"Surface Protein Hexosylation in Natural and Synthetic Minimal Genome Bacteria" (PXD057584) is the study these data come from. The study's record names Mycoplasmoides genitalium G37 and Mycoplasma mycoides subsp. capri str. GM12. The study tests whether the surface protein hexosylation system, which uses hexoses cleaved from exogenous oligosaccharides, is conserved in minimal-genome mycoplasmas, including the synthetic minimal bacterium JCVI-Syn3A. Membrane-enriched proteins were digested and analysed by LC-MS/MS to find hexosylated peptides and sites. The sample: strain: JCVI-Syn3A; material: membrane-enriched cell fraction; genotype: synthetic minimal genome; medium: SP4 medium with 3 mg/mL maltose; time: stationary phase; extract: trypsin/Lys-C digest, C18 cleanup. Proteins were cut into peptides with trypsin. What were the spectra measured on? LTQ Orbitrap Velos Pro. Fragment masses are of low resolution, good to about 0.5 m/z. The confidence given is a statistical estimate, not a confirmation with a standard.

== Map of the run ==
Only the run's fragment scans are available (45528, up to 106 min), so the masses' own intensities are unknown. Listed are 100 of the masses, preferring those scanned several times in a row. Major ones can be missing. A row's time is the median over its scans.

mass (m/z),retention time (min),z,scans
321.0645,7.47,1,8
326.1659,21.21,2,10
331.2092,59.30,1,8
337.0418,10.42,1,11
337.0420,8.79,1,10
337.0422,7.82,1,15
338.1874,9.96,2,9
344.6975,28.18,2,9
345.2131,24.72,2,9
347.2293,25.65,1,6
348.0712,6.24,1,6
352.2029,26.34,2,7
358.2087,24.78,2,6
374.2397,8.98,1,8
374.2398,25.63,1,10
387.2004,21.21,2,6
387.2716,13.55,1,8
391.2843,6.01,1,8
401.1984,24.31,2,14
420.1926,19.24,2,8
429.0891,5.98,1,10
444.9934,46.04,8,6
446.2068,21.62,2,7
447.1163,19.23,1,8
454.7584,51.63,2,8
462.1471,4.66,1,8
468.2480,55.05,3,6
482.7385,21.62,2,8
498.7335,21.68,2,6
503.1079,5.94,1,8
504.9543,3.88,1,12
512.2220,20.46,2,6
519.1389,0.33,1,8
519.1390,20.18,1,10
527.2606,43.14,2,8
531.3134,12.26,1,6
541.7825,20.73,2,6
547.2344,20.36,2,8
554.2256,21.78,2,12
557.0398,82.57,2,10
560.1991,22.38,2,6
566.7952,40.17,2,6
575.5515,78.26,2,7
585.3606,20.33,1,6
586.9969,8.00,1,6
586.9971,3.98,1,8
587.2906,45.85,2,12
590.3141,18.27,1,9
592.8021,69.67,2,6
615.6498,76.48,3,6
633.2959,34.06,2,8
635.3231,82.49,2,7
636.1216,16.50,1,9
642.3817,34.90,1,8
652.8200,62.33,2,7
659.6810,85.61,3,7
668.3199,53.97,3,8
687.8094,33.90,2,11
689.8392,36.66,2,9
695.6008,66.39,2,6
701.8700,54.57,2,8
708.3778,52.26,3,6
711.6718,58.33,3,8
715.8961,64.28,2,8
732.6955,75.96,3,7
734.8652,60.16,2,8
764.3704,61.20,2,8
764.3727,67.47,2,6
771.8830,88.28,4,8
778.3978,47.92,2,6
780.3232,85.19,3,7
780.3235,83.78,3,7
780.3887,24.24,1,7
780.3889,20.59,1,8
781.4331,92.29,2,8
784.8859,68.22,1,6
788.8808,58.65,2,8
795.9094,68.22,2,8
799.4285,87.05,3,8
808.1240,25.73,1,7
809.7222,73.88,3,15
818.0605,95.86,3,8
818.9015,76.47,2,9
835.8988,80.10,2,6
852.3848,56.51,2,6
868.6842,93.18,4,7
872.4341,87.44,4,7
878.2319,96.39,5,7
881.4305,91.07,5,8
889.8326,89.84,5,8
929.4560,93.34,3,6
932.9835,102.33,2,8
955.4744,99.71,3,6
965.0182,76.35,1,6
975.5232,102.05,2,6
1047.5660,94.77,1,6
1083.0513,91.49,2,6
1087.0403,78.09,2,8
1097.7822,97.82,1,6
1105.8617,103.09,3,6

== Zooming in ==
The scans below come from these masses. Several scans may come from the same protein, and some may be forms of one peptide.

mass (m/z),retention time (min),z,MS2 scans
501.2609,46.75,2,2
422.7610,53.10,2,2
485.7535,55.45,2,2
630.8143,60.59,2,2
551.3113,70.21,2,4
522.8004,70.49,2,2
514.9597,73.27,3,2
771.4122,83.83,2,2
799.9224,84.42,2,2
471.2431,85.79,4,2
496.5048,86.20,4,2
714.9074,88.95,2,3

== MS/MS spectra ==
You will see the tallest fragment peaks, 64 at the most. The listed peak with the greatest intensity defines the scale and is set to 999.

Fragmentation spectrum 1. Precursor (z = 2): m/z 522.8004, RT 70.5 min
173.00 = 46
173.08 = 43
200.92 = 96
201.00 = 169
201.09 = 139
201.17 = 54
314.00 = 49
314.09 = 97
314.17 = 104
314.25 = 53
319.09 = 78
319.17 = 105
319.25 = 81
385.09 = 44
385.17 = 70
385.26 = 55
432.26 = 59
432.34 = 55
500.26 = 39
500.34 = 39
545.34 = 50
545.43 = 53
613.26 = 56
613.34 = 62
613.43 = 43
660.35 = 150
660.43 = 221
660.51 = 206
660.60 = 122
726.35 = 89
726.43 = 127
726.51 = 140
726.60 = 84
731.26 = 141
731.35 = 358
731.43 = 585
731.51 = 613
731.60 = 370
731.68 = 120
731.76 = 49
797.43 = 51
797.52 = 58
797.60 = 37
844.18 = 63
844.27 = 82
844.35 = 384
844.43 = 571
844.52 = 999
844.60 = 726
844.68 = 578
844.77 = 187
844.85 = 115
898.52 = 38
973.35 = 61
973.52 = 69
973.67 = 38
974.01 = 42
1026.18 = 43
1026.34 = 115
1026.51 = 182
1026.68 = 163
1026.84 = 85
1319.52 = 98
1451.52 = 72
Fragment matches: 173.00 (a2+), 201.00 (b2+), 314.17 (b3+), 319.17 (y3+), 385.17 (b4+), 432.26 (y4+), 500.34 (b5+), 545.43 (y5+), 613.34 (b6+), 660.43 (y6+), 726.51 (b7+), 731.51 (y7+), 797.52 (b8+), 844.52 (y8+), 898.52 (b9+), 973.52 (y9+)
Top hit: AEIADLLATK (99%)

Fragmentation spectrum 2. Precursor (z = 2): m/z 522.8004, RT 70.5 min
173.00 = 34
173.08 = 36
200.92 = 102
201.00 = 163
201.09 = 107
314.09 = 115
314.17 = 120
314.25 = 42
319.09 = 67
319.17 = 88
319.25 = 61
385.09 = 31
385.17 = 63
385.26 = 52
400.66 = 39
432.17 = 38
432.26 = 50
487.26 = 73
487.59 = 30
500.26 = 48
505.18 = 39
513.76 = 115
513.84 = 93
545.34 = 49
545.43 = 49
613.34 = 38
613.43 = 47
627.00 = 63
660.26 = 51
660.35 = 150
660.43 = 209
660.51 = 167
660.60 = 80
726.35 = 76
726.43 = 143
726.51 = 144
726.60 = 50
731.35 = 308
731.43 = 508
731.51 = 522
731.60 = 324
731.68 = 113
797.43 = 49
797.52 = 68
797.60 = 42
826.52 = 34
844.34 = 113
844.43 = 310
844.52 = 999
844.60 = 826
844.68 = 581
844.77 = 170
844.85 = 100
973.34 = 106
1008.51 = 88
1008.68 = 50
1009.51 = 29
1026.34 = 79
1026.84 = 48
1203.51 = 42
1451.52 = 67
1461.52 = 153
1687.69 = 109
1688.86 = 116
Same precursor as scan 1 and at about the same time. Recurring here: that scan's b8+, y3+, y4+, y5+, y6+, y7+, y8+ and y9+.
Fragment matches: 173.08 (a2+), 201.00 (b2+), 314.17 (b3+), 319.17 (y3+), 385.17 (b4+), 432.26 (y4+), 487.26 (y9++), 500.26 (b5+), 513.76 (parent-H2O++), 545.43 (y5+), 613.43 (b6+), 660.43 (y6+), 726.51 (b7+), 731.51 (y7+), 797.52 (b8+), 826.52 (y8-H2O+), 844.52 (y8+), 973.34 (y9+)
Top hit: AEIADLLATK (99%)

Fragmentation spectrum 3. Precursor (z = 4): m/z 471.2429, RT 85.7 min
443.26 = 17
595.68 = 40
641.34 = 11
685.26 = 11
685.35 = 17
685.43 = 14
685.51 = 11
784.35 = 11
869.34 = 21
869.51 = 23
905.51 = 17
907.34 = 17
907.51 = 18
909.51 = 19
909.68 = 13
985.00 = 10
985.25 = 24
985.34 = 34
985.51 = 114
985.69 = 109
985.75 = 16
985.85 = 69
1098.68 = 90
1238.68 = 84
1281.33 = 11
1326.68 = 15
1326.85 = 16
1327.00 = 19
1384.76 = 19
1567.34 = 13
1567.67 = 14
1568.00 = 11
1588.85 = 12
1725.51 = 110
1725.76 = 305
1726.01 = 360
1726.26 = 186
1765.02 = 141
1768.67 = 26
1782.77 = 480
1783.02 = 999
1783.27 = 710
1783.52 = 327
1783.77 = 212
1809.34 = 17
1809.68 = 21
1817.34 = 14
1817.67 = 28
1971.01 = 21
Fragment matches: 869.51 (a8+), 985.51 (y9+), 1098.68 (y10+), 1326.85 (y12+), 1588.85 (b15+), 1726.01 (y15+), 1765.02 (y16-H2O+), 1783.02 (y16+)
Top hit: VGFDHIDIPTGHELGFK (30%)

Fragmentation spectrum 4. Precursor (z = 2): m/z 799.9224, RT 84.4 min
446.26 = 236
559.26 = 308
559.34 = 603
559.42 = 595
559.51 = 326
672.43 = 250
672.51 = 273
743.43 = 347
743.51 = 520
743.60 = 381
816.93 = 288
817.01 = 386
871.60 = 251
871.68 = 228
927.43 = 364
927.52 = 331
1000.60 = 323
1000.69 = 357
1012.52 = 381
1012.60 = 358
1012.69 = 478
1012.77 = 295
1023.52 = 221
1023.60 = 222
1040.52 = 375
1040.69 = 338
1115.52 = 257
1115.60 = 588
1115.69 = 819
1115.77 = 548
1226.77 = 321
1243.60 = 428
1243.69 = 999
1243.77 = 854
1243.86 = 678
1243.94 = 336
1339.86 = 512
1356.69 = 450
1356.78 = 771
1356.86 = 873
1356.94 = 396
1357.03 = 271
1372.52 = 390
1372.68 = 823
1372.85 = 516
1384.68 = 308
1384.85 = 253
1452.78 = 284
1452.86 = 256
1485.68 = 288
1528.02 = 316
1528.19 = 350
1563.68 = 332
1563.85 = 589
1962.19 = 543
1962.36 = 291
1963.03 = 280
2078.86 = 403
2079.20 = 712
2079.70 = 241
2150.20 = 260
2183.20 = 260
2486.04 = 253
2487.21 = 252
Fragment matches: 446.26 (y4+), 559.34 (y5+), 672.51 (y6+), 743.51 (y7+), 871.60 (y8+), 927.43 (b8+), 1000.69 (y9+), 1023.60 (b9-NH3+), 1040.52 (b9+), 1115.69 (y10+), 1243.69 (y11+), 1339.86 (b12+), 1356.86 (y12+), 1452.78 (b13+)
Top hit: [Carbamidomethyl]-GQIQDEQAILDAIK (65%)

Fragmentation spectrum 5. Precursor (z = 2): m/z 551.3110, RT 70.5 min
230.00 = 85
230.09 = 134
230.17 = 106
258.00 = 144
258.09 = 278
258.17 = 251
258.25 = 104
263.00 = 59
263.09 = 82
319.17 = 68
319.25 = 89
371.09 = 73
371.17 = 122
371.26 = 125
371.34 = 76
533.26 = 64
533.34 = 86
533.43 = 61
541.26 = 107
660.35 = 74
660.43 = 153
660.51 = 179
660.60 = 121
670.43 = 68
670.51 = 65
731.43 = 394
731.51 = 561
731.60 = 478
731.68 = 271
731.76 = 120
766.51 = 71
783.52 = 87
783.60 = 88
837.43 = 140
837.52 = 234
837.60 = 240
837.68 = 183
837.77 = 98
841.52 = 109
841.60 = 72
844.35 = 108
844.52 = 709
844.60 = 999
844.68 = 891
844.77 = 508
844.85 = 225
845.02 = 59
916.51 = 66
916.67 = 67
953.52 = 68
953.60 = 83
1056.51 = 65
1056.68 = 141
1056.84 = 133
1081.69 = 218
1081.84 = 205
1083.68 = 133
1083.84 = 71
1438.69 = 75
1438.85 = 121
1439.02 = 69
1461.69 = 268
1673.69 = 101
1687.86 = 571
Fragment matches: 230.17 (a2+), 258.09 (b2+), 319.25 (y3+), 371.26 (b3+), 660.51 (y6+), 670.43 (b6+), 731.51 (y7+), 766.51 (b7-NH3+), 783.60 (b7+), 844.60 (y8+)
Top hit: AE[Carbamidomethyl]IADLLATK (25%); alternatively [Carbamidomethyl]-AEIADLLATK (10%)
The peaks do not settle the modification site.

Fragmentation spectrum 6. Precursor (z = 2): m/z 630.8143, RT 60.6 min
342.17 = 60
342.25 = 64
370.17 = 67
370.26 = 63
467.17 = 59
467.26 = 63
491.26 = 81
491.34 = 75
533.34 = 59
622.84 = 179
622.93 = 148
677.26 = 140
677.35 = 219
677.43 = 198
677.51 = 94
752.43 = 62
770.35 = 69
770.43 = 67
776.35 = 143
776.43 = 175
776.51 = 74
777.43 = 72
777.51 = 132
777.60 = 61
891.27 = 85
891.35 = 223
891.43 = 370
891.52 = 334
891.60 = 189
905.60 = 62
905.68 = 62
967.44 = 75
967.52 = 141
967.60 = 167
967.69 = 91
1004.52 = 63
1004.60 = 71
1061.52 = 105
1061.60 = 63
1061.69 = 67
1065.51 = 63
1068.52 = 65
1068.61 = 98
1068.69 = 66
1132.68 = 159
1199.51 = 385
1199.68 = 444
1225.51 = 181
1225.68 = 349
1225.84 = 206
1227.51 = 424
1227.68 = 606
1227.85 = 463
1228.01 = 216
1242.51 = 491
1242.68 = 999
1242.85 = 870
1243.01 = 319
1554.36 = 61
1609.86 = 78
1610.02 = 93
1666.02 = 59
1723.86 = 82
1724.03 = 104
Fragment matches: 342.25 (a5+), 370.17 (b5+), 467.26 (b6-H2O+), 491.26 (y4+), 677.35 (y5+), 752.43 (b8-H2O+), 770.35 (b8+), 776.43 (y6+), 891.43 (y7+), 967.60 (b10-H2O+), 1004.60 (y8+), 1061.52 (y9+), 1132.68 (y10+)
Top hit: AGAGLDVWNTEK (90%)

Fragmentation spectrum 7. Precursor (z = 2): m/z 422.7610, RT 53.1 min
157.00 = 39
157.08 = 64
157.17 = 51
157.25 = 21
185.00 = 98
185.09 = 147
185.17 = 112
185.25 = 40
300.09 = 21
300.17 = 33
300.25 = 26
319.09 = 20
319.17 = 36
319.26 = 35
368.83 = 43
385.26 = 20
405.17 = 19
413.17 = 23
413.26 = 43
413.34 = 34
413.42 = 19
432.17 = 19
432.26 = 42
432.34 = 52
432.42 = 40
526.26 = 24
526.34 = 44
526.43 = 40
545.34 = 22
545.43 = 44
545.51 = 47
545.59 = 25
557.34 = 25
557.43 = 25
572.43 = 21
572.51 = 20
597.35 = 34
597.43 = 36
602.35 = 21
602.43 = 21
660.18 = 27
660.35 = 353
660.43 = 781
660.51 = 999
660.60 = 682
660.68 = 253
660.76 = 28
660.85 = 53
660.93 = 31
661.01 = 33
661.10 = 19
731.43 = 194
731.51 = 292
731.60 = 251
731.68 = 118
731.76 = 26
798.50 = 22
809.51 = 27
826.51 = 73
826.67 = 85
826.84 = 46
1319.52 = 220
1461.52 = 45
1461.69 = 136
Relative to scan 1, this peptide measures about 200.08 Da lighter. Recurring here: scan 1's y3+, y4+, y5+, y6+ and y7+. Shifted by that mass: scan 1's b4+ to 185.09 (b2+ here), b5+ to 300.17 (b3+ here), b6+ to 413.26 (b4+ here), b7+ to 526.34 (b5+ here), b8+ to 597.43 (b6+ here).
Fragment matches: 157.08 (a2+), 185.09 (b2+), 300.17 (b3+), 319.17 (y3+), 413.26 (b4+), 432.34 (y4+), 526.34 (b5+), 545.51 (y5+), 597.43 (b6+), 660.51 (y6+), 731.51 (y7+)
Top hit: IADLLATK (99%)

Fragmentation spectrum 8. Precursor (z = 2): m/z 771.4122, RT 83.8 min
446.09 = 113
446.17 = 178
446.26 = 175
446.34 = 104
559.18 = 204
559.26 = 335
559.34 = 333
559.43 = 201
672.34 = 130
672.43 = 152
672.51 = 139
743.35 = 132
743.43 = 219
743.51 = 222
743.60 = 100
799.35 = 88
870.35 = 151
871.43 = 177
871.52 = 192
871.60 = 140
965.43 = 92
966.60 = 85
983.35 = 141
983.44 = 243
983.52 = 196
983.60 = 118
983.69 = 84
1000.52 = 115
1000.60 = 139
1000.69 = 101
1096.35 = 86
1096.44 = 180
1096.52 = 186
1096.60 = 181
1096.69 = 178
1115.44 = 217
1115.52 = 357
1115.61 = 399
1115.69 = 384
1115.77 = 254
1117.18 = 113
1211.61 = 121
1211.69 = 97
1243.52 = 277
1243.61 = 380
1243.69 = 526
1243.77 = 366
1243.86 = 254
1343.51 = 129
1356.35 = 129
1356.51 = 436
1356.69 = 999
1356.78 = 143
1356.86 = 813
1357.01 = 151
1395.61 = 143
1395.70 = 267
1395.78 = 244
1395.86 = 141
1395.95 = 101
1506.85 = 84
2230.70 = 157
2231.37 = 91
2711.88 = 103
Fragment matches: 446.17 (y4+), 559.26 (y5+), 672.43 (y6+), 743.51 (y7+), 799.35 (b7+), 870.35 (b8+), 871.52 (y8+), 965.43 (b9-H2O+), 983.44 (b9+), 1000.60 (y9+), 1096.52 (b10+), 1115.61 (y10+), 1211.61 (b11+), 1243.69 (y11+), 1356.69 (y12+), 1395.70 (b13+)
Top hit: GQIQDEQAILDAIK (99%)

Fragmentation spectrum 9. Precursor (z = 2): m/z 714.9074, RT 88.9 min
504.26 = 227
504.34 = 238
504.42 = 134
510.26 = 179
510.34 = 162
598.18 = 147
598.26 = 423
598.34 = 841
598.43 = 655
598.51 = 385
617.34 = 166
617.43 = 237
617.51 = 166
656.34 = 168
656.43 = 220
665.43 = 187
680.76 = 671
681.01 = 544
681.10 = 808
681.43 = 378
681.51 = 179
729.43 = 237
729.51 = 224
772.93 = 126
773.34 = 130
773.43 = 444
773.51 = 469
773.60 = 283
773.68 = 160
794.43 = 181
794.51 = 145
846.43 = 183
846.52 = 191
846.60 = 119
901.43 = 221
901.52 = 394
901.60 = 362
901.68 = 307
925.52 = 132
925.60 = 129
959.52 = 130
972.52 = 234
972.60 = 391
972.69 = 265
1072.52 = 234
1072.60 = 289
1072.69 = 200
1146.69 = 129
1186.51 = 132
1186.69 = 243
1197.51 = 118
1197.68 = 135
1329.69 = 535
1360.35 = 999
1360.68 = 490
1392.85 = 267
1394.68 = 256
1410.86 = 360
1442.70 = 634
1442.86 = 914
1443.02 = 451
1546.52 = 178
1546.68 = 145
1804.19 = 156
Fragment matches: 504.34 (y4+), 510.26 (b5-H2O+), 617.43 (y5+), 656.43 (b6+), 773.51 (y7+), 794.43 (b8-H2O+), 901.52 (y8+), 925.52 (b9+), 972.60 (y9+), 1186.69 (y11+)
Top hit: ELTLAQGVLTLDR (90%)

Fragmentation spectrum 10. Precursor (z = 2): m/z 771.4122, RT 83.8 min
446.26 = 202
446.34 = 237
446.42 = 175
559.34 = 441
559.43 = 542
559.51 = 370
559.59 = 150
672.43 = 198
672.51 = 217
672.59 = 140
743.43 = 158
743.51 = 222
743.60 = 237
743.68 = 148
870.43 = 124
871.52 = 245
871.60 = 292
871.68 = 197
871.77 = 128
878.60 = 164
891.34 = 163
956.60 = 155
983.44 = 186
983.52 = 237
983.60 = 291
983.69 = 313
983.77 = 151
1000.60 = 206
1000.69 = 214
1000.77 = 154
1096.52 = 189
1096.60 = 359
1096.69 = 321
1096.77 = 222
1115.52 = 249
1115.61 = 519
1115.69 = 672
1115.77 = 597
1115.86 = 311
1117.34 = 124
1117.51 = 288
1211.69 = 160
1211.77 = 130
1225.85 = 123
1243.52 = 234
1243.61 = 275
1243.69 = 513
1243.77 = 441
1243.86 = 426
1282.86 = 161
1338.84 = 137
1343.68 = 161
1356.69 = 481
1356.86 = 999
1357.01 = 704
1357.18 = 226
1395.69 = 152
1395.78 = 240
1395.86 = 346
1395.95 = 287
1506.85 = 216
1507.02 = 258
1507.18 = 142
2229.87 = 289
Same precursor as scan 8 and at about the same time. Recurring here: that scan's y5+, y6+, y7+, y8+, y9+, y10+, y11+ and y12+.
Fragment matches: 446.34 (y4+), 559.43 (y5+), 672.51 (y6+), 743.60 (y7+), 870.43 (b8+), 871.60 (y8+), 983.69 (b9+), 1000.69 (y9+), 1096.60 (b10+), 1115.69 (y10+), 1211.69 (b11+), 1225.85 (y11-H2O+), 1243.69 (y11+), 1282.86 (b12+), 1338.84 (y12-H2O+), 1356.86 (y12+), 1395.86 (b13+)
Top hit: GQIQDEQAILDAIK (99%)

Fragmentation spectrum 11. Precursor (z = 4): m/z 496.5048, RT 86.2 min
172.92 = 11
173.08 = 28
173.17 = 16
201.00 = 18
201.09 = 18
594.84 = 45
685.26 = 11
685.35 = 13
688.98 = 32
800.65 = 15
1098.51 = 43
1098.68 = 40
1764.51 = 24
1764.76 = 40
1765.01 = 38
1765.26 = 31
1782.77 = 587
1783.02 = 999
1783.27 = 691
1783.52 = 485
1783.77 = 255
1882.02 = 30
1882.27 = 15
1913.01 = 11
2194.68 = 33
Fragment matches: 173.08 (a2+), 201.09 (b2+), 1098.51 (y10+), 1764.76 (y16-H2O+), 1783.02 (y16+), 1882.02 (y17+)
Top hit: TVGFDHIDIPTGHELGFK (60%)

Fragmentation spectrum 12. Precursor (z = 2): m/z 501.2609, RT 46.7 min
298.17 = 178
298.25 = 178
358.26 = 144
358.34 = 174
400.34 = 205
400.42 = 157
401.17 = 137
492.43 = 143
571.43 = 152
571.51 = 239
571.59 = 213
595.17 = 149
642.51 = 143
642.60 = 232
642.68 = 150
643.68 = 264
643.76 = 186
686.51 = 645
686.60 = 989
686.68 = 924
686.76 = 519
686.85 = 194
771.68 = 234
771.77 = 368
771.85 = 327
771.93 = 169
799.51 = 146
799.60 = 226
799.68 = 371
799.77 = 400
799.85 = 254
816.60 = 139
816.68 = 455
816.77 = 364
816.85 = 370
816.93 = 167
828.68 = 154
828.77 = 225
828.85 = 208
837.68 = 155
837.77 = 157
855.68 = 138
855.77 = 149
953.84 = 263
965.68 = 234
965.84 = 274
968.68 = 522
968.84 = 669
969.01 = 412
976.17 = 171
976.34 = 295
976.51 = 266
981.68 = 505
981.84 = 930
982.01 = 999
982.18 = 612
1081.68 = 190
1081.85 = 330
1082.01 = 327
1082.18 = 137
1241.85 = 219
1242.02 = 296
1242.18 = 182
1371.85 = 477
Fragment matches: 298.25 (b3-H2O+), 400.42 (y7++), 492.43 (parent-H2O++), 571.51 (y5+), 643.68 (b6+), 686.60 (y6+), 799.77 (y7+), 837.77 (b8-H2O+), 855.77 (b8+)
Top hit: DSIDDPVIK (75%)

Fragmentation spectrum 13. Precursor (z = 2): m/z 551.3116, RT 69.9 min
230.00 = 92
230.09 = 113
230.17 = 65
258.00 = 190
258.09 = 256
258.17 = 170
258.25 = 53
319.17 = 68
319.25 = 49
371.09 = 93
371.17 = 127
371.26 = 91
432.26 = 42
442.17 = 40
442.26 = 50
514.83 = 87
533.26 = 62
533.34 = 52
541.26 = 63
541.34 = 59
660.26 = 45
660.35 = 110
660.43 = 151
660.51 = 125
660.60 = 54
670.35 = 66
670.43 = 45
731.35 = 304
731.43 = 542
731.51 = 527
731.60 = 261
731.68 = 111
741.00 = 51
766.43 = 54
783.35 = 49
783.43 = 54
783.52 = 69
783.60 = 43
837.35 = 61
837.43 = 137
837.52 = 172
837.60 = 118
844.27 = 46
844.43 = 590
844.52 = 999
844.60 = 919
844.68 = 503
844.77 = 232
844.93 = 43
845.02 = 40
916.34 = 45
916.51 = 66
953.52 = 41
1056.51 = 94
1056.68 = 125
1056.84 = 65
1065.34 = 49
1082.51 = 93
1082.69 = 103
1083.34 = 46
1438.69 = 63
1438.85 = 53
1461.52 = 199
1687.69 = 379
Fragment matches: 230.00 (a2+), 258.09 (b2+), 319.17 (y3+), 371.17 (b3+), 432.26 (y4+), 442.26 (b4+), 660.43 (y6+), 670.35 (b6+), 731.43 (y7+), 766.43 (b7-NH3+), 783.52 (b7+), 844.52 (y8+)
Top hit: AE[Carbamidomethyl]IADLLATK (40%); alternatively [Carbamidomethyl]-AEIADLLATK (25%)
The peaks do not settle the modification site.

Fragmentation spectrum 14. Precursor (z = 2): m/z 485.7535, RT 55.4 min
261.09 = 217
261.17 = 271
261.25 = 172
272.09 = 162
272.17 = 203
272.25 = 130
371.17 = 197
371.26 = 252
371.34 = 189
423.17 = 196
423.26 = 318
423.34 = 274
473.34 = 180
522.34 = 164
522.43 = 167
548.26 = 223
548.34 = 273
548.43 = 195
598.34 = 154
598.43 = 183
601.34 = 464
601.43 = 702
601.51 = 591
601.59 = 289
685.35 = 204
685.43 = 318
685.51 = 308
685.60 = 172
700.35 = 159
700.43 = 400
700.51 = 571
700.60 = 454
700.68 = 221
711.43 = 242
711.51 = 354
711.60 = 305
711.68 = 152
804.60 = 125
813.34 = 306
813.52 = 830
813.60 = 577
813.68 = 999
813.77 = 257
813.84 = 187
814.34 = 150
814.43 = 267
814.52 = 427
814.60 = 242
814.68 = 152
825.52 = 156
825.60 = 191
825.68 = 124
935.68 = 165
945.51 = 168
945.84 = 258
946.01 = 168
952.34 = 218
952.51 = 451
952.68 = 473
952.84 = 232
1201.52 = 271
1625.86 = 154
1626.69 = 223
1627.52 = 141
Fragment matches: 423.26 (y3+), 522.43 (y4+), 548.34 (b5+), 685.43 (y5+), 814.52 (y6+)
Top hit: GVEYVFTR (55%)

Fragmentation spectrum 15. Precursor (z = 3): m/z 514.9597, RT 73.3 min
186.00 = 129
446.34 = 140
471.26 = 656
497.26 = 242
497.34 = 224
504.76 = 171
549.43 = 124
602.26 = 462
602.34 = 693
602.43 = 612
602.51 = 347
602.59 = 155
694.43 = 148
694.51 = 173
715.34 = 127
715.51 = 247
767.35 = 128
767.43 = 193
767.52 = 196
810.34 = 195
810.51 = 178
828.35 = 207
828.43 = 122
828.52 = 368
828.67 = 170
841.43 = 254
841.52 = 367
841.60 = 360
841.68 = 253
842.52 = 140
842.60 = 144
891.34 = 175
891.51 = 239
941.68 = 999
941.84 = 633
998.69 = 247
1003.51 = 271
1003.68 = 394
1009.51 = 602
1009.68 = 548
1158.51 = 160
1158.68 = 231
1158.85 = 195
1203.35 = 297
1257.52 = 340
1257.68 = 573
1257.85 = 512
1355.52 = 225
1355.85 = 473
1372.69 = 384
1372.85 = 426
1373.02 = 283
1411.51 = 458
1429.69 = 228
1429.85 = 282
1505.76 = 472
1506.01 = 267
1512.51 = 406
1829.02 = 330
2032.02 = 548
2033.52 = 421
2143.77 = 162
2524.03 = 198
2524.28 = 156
Fragment matches: 446.34 (y4+), 471.26 (b8++), 497.26 (b4-H2O+), 549.43 (b10++), 602.34 (y6+), 715.34 (y7+ or b6+), 810.51 (b7-H2O+ or y8-H2O+), 828.43 (y8+ or b7+), 941.68 (b8+), 998.69 (b9+)
Top hit: FRPNVTILGVSPDK (90%)

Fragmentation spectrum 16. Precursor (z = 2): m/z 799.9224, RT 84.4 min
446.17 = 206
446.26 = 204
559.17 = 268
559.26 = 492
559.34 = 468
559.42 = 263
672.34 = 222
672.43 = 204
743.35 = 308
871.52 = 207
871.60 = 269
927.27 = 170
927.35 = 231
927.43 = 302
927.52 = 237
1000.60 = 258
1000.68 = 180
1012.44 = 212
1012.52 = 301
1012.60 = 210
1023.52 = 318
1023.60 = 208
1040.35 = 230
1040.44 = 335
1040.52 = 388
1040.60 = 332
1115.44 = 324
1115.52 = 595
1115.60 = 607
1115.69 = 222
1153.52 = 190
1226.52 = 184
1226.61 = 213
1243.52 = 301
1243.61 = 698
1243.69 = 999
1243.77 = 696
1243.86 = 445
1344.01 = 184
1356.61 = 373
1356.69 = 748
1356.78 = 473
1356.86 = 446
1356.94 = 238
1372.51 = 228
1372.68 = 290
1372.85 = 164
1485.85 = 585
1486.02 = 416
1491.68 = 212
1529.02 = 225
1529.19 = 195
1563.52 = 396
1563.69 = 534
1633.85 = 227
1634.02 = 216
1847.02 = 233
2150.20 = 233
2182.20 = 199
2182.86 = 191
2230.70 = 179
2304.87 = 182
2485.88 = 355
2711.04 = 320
Compared with scan 8, this peptide measures about 57.02 Da heavier. Shared peaks include that scan's y5+, y6+, y7+, y8+, y9+, y10+, y11+ and y12+. Moved by the same mass: scan 8's b8+ to 927.43, b9+ to 1040.52, b10+ to 1153.52.
Fragment matches: 446.17 (y4+), 559.26 (y5+), 672.34 (y6+), 743.35 (y7+), 871.60 (y8+), 927.43 (b8+), 1000.60 (y9+), 1012.44 (a9+), 1023.52 (b9-NH3+), 1040.52 (b9+), 1115.60 (y10+), 1153.52 (b10+), 1226.61 (y11-NH3+), 1243.69 (y11+), 1356.69 (y12+)
Top hit: [Carbamidomethyl]-GQIQDEQAILDAIK (55%)

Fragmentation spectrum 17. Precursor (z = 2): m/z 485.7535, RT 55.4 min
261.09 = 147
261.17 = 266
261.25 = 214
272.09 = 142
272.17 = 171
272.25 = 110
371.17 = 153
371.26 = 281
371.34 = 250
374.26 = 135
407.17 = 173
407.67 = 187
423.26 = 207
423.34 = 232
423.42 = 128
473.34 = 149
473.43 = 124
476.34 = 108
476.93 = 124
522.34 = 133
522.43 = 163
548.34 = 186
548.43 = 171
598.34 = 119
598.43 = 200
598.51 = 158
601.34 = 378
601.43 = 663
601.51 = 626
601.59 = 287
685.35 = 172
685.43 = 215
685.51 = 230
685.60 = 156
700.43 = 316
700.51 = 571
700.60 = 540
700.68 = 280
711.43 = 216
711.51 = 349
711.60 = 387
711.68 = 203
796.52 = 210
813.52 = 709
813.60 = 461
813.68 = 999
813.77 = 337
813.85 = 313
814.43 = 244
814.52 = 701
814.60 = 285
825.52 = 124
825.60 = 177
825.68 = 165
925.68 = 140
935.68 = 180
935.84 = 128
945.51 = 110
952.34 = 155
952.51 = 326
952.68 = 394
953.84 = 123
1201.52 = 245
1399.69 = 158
Fragment matches: 423.34 (y3+), 476.93 (parent-H2O++), 522.43 (y4+), 548.34 (b5+), 685.51 (y5+), 796.52 (b7+), 814.52 (y6+)
Top hit: GVEYVFTR (70%)

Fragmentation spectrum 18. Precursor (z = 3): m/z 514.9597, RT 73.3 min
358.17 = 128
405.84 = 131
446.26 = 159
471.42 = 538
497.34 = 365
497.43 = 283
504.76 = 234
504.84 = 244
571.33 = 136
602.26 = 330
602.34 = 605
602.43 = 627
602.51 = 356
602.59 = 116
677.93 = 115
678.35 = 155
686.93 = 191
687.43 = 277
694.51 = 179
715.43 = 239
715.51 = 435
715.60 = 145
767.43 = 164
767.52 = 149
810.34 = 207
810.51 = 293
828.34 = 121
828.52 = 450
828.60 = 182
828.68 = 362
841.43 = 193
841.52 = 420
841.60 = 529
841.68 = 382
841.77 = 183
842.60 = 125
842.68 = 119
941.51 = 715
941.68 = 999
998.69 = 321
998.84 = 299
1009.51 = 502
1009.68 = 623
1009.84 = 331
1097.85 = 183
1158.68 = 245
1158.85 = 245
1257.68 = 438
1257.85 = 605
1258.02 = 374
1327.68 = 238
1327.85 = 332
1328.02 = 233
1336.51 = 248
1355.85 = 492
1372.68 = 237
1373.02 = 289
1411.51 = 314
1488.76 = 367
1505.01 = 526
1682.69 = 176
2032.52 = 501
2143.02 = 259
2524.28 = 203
Same precursor as scan 15 and at about the same time. The peaks in common include that scan's b8+, b8++, b9+, y4+ and y6+.
Fragment matches: 358.17 (y7++ or b6++), 405.84 (b7-H2O++ or y8-H2O++), 446.26 (y4+), 471.42 (b8++), 497.34 (b4-H2O+), 602.43 (y6+), 687.43 (a6+), 715.43 (y7+ or b6+), 810.51 (b7-H2O+ or y8-H2O+), 828.34 (y8+ or b7+), 941.68 (b8+), 998.69 (b9+), 1097.85 (b10+)
Top hit: FRPNVTILGVSPDK (90%)

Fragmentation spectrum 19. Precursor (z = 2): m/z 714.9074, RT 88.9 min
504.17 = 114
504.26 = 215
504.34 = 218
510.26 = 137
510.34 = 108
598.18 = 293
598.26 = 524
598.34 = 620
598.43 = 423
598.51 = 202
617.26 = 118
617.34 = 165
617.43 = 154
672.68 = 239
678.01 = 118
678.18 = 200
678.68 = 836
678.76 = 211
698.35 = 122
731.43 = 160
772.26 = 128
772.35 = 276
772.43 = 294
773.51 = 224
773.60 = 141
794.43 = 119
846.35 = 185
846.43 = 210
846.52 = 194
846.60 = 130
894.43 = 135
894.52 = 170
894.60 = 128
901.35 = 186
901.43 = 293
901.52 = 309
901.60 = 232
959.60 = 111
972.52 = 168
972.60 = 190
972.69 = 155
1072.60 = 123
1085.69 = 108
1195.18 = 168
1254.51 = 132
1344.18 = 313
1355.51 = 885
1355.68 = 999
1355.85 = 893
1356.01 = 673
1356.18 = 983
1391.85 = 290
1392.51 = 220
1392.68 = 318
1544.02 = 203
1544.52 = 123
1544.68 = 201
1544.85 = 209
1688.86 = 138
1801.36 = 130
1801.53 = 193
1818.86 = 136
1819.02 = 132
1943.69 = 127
The same precursor as scan 9 and at about the same time. The peaks in common include that scan's y4+, y5+, y7+, y8+ and y9+.
Fragment matches: 504.34 (y4+), 510.26 (b5-H2O+), 617.34 (y5+), 773.51 (y7+), 794.43 (b8-H2O+), 901.52 (y8+), 972.60 (y9+), 1085.69 (y10+)
Top hit: ELTLAQGVLTLDR (85%)

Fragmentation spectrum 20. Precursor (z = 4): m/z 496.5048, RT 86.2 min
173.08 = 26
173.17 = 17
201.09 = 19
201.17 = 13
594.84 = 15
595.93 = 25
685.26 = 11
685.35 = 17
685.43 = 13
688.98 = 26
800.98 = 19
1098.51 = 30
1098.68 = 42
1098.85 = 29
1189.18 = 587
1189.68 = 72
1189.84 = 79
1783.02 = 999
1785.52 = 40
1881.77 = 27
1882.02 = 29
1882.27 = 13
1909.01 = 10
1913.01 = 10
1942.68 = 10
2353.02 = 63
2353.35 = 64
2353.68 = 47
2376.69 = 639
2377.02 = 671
Fragment matches: 173.08 (a2+), 201.09 (b2+), 1098.68 (y10+), 1783.02 (y16+), 1882.02 (y17+)
Top hit: TVGFDHIDIPTGHELGFK (60%)

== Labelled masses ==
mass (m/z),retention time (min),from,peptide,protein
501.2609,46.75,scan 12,DSIDDPVIK (uncertain),"NAD binding domain of 6-phosphogluconate dehydrogenase family protein (A0AAE2JTF9), if the peptide is right"
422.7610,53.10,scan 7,IADLLATK,pyk
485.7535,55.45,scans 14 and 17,GVEYVFTR (uncertain),"NAD binding domain of 6-phosphogluconate dehydrogenase family protein (A0AAE2JTF9), if the peptide is right"
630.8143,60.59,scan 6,AGAGLDVWNTEK,NAD binding domain of 6-phosphogluconate dehydrogenase family protein (A0AAE2JTF9)
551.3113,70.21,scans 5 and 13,AE[Carbamidomethyl]IADLLATK (only a guess),"pyk, if the peptide is right"
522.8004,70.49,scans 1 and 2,AEIADLLATK,pyk
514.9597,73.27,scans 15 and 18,FRPNVTILGVSPDK,pyk
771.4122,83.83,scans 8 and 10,GQIQDEQAILDAIK,NAD binding domain of 6-phosphogluconate dehydrogenase family protein (A0AAE2JTF9)
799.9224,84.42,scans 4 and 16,[Carbamidomethyl]-GQIQDEQAILDAIK (uncertain),"NAD binding domain of 6-phosphogluconate dehydrogenase family protein (A0AAE2JTF9), if the peptide is right"
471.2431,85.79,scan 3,VGFDHIDIPTGHELGFK (only a guess),"NAD binding domain of 6-phosphogluconate dehydrogenase family protein (A0AAE2JTF9), if the peptide is right"
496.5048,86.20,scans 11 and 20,TVGFDHIDIPTGHELGFK (uncertain),"NAD binding domain of 6-phosphogluconate dehydrogenase family protein (A0AAE2JTF9), if the peptide is right"
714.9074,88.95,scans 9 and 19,ELTLAQGVLTLDR,NAD binding domain of 6-phosphogluconate dehydrogenase family protein (A0AAE2JTF9)

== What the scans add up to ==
- Scans 1, 2, 7, 15 and 18: 3 peptides of Pyruvate kinase (pyk, A0AAE2JT26, Mycoplasma mycoides). These scans cover residues 372-381 and 406-419 of its 478 residues. Scans 5 and 13 may belong here too.
- Scans 6, 8, 9, 10 and 19: 3 peptides of NAD binding domain of 6-phosphogluconate dehydrogenase family protein (TS59_0034, A0AAE2JTF9, Mycoplasma mycoides). These scans cover residues 26-38, 236-249 and 254-265 of its 328 residues. Scans 3, 4, 11, 12, 14, 16, 17 and 20 may belong here too.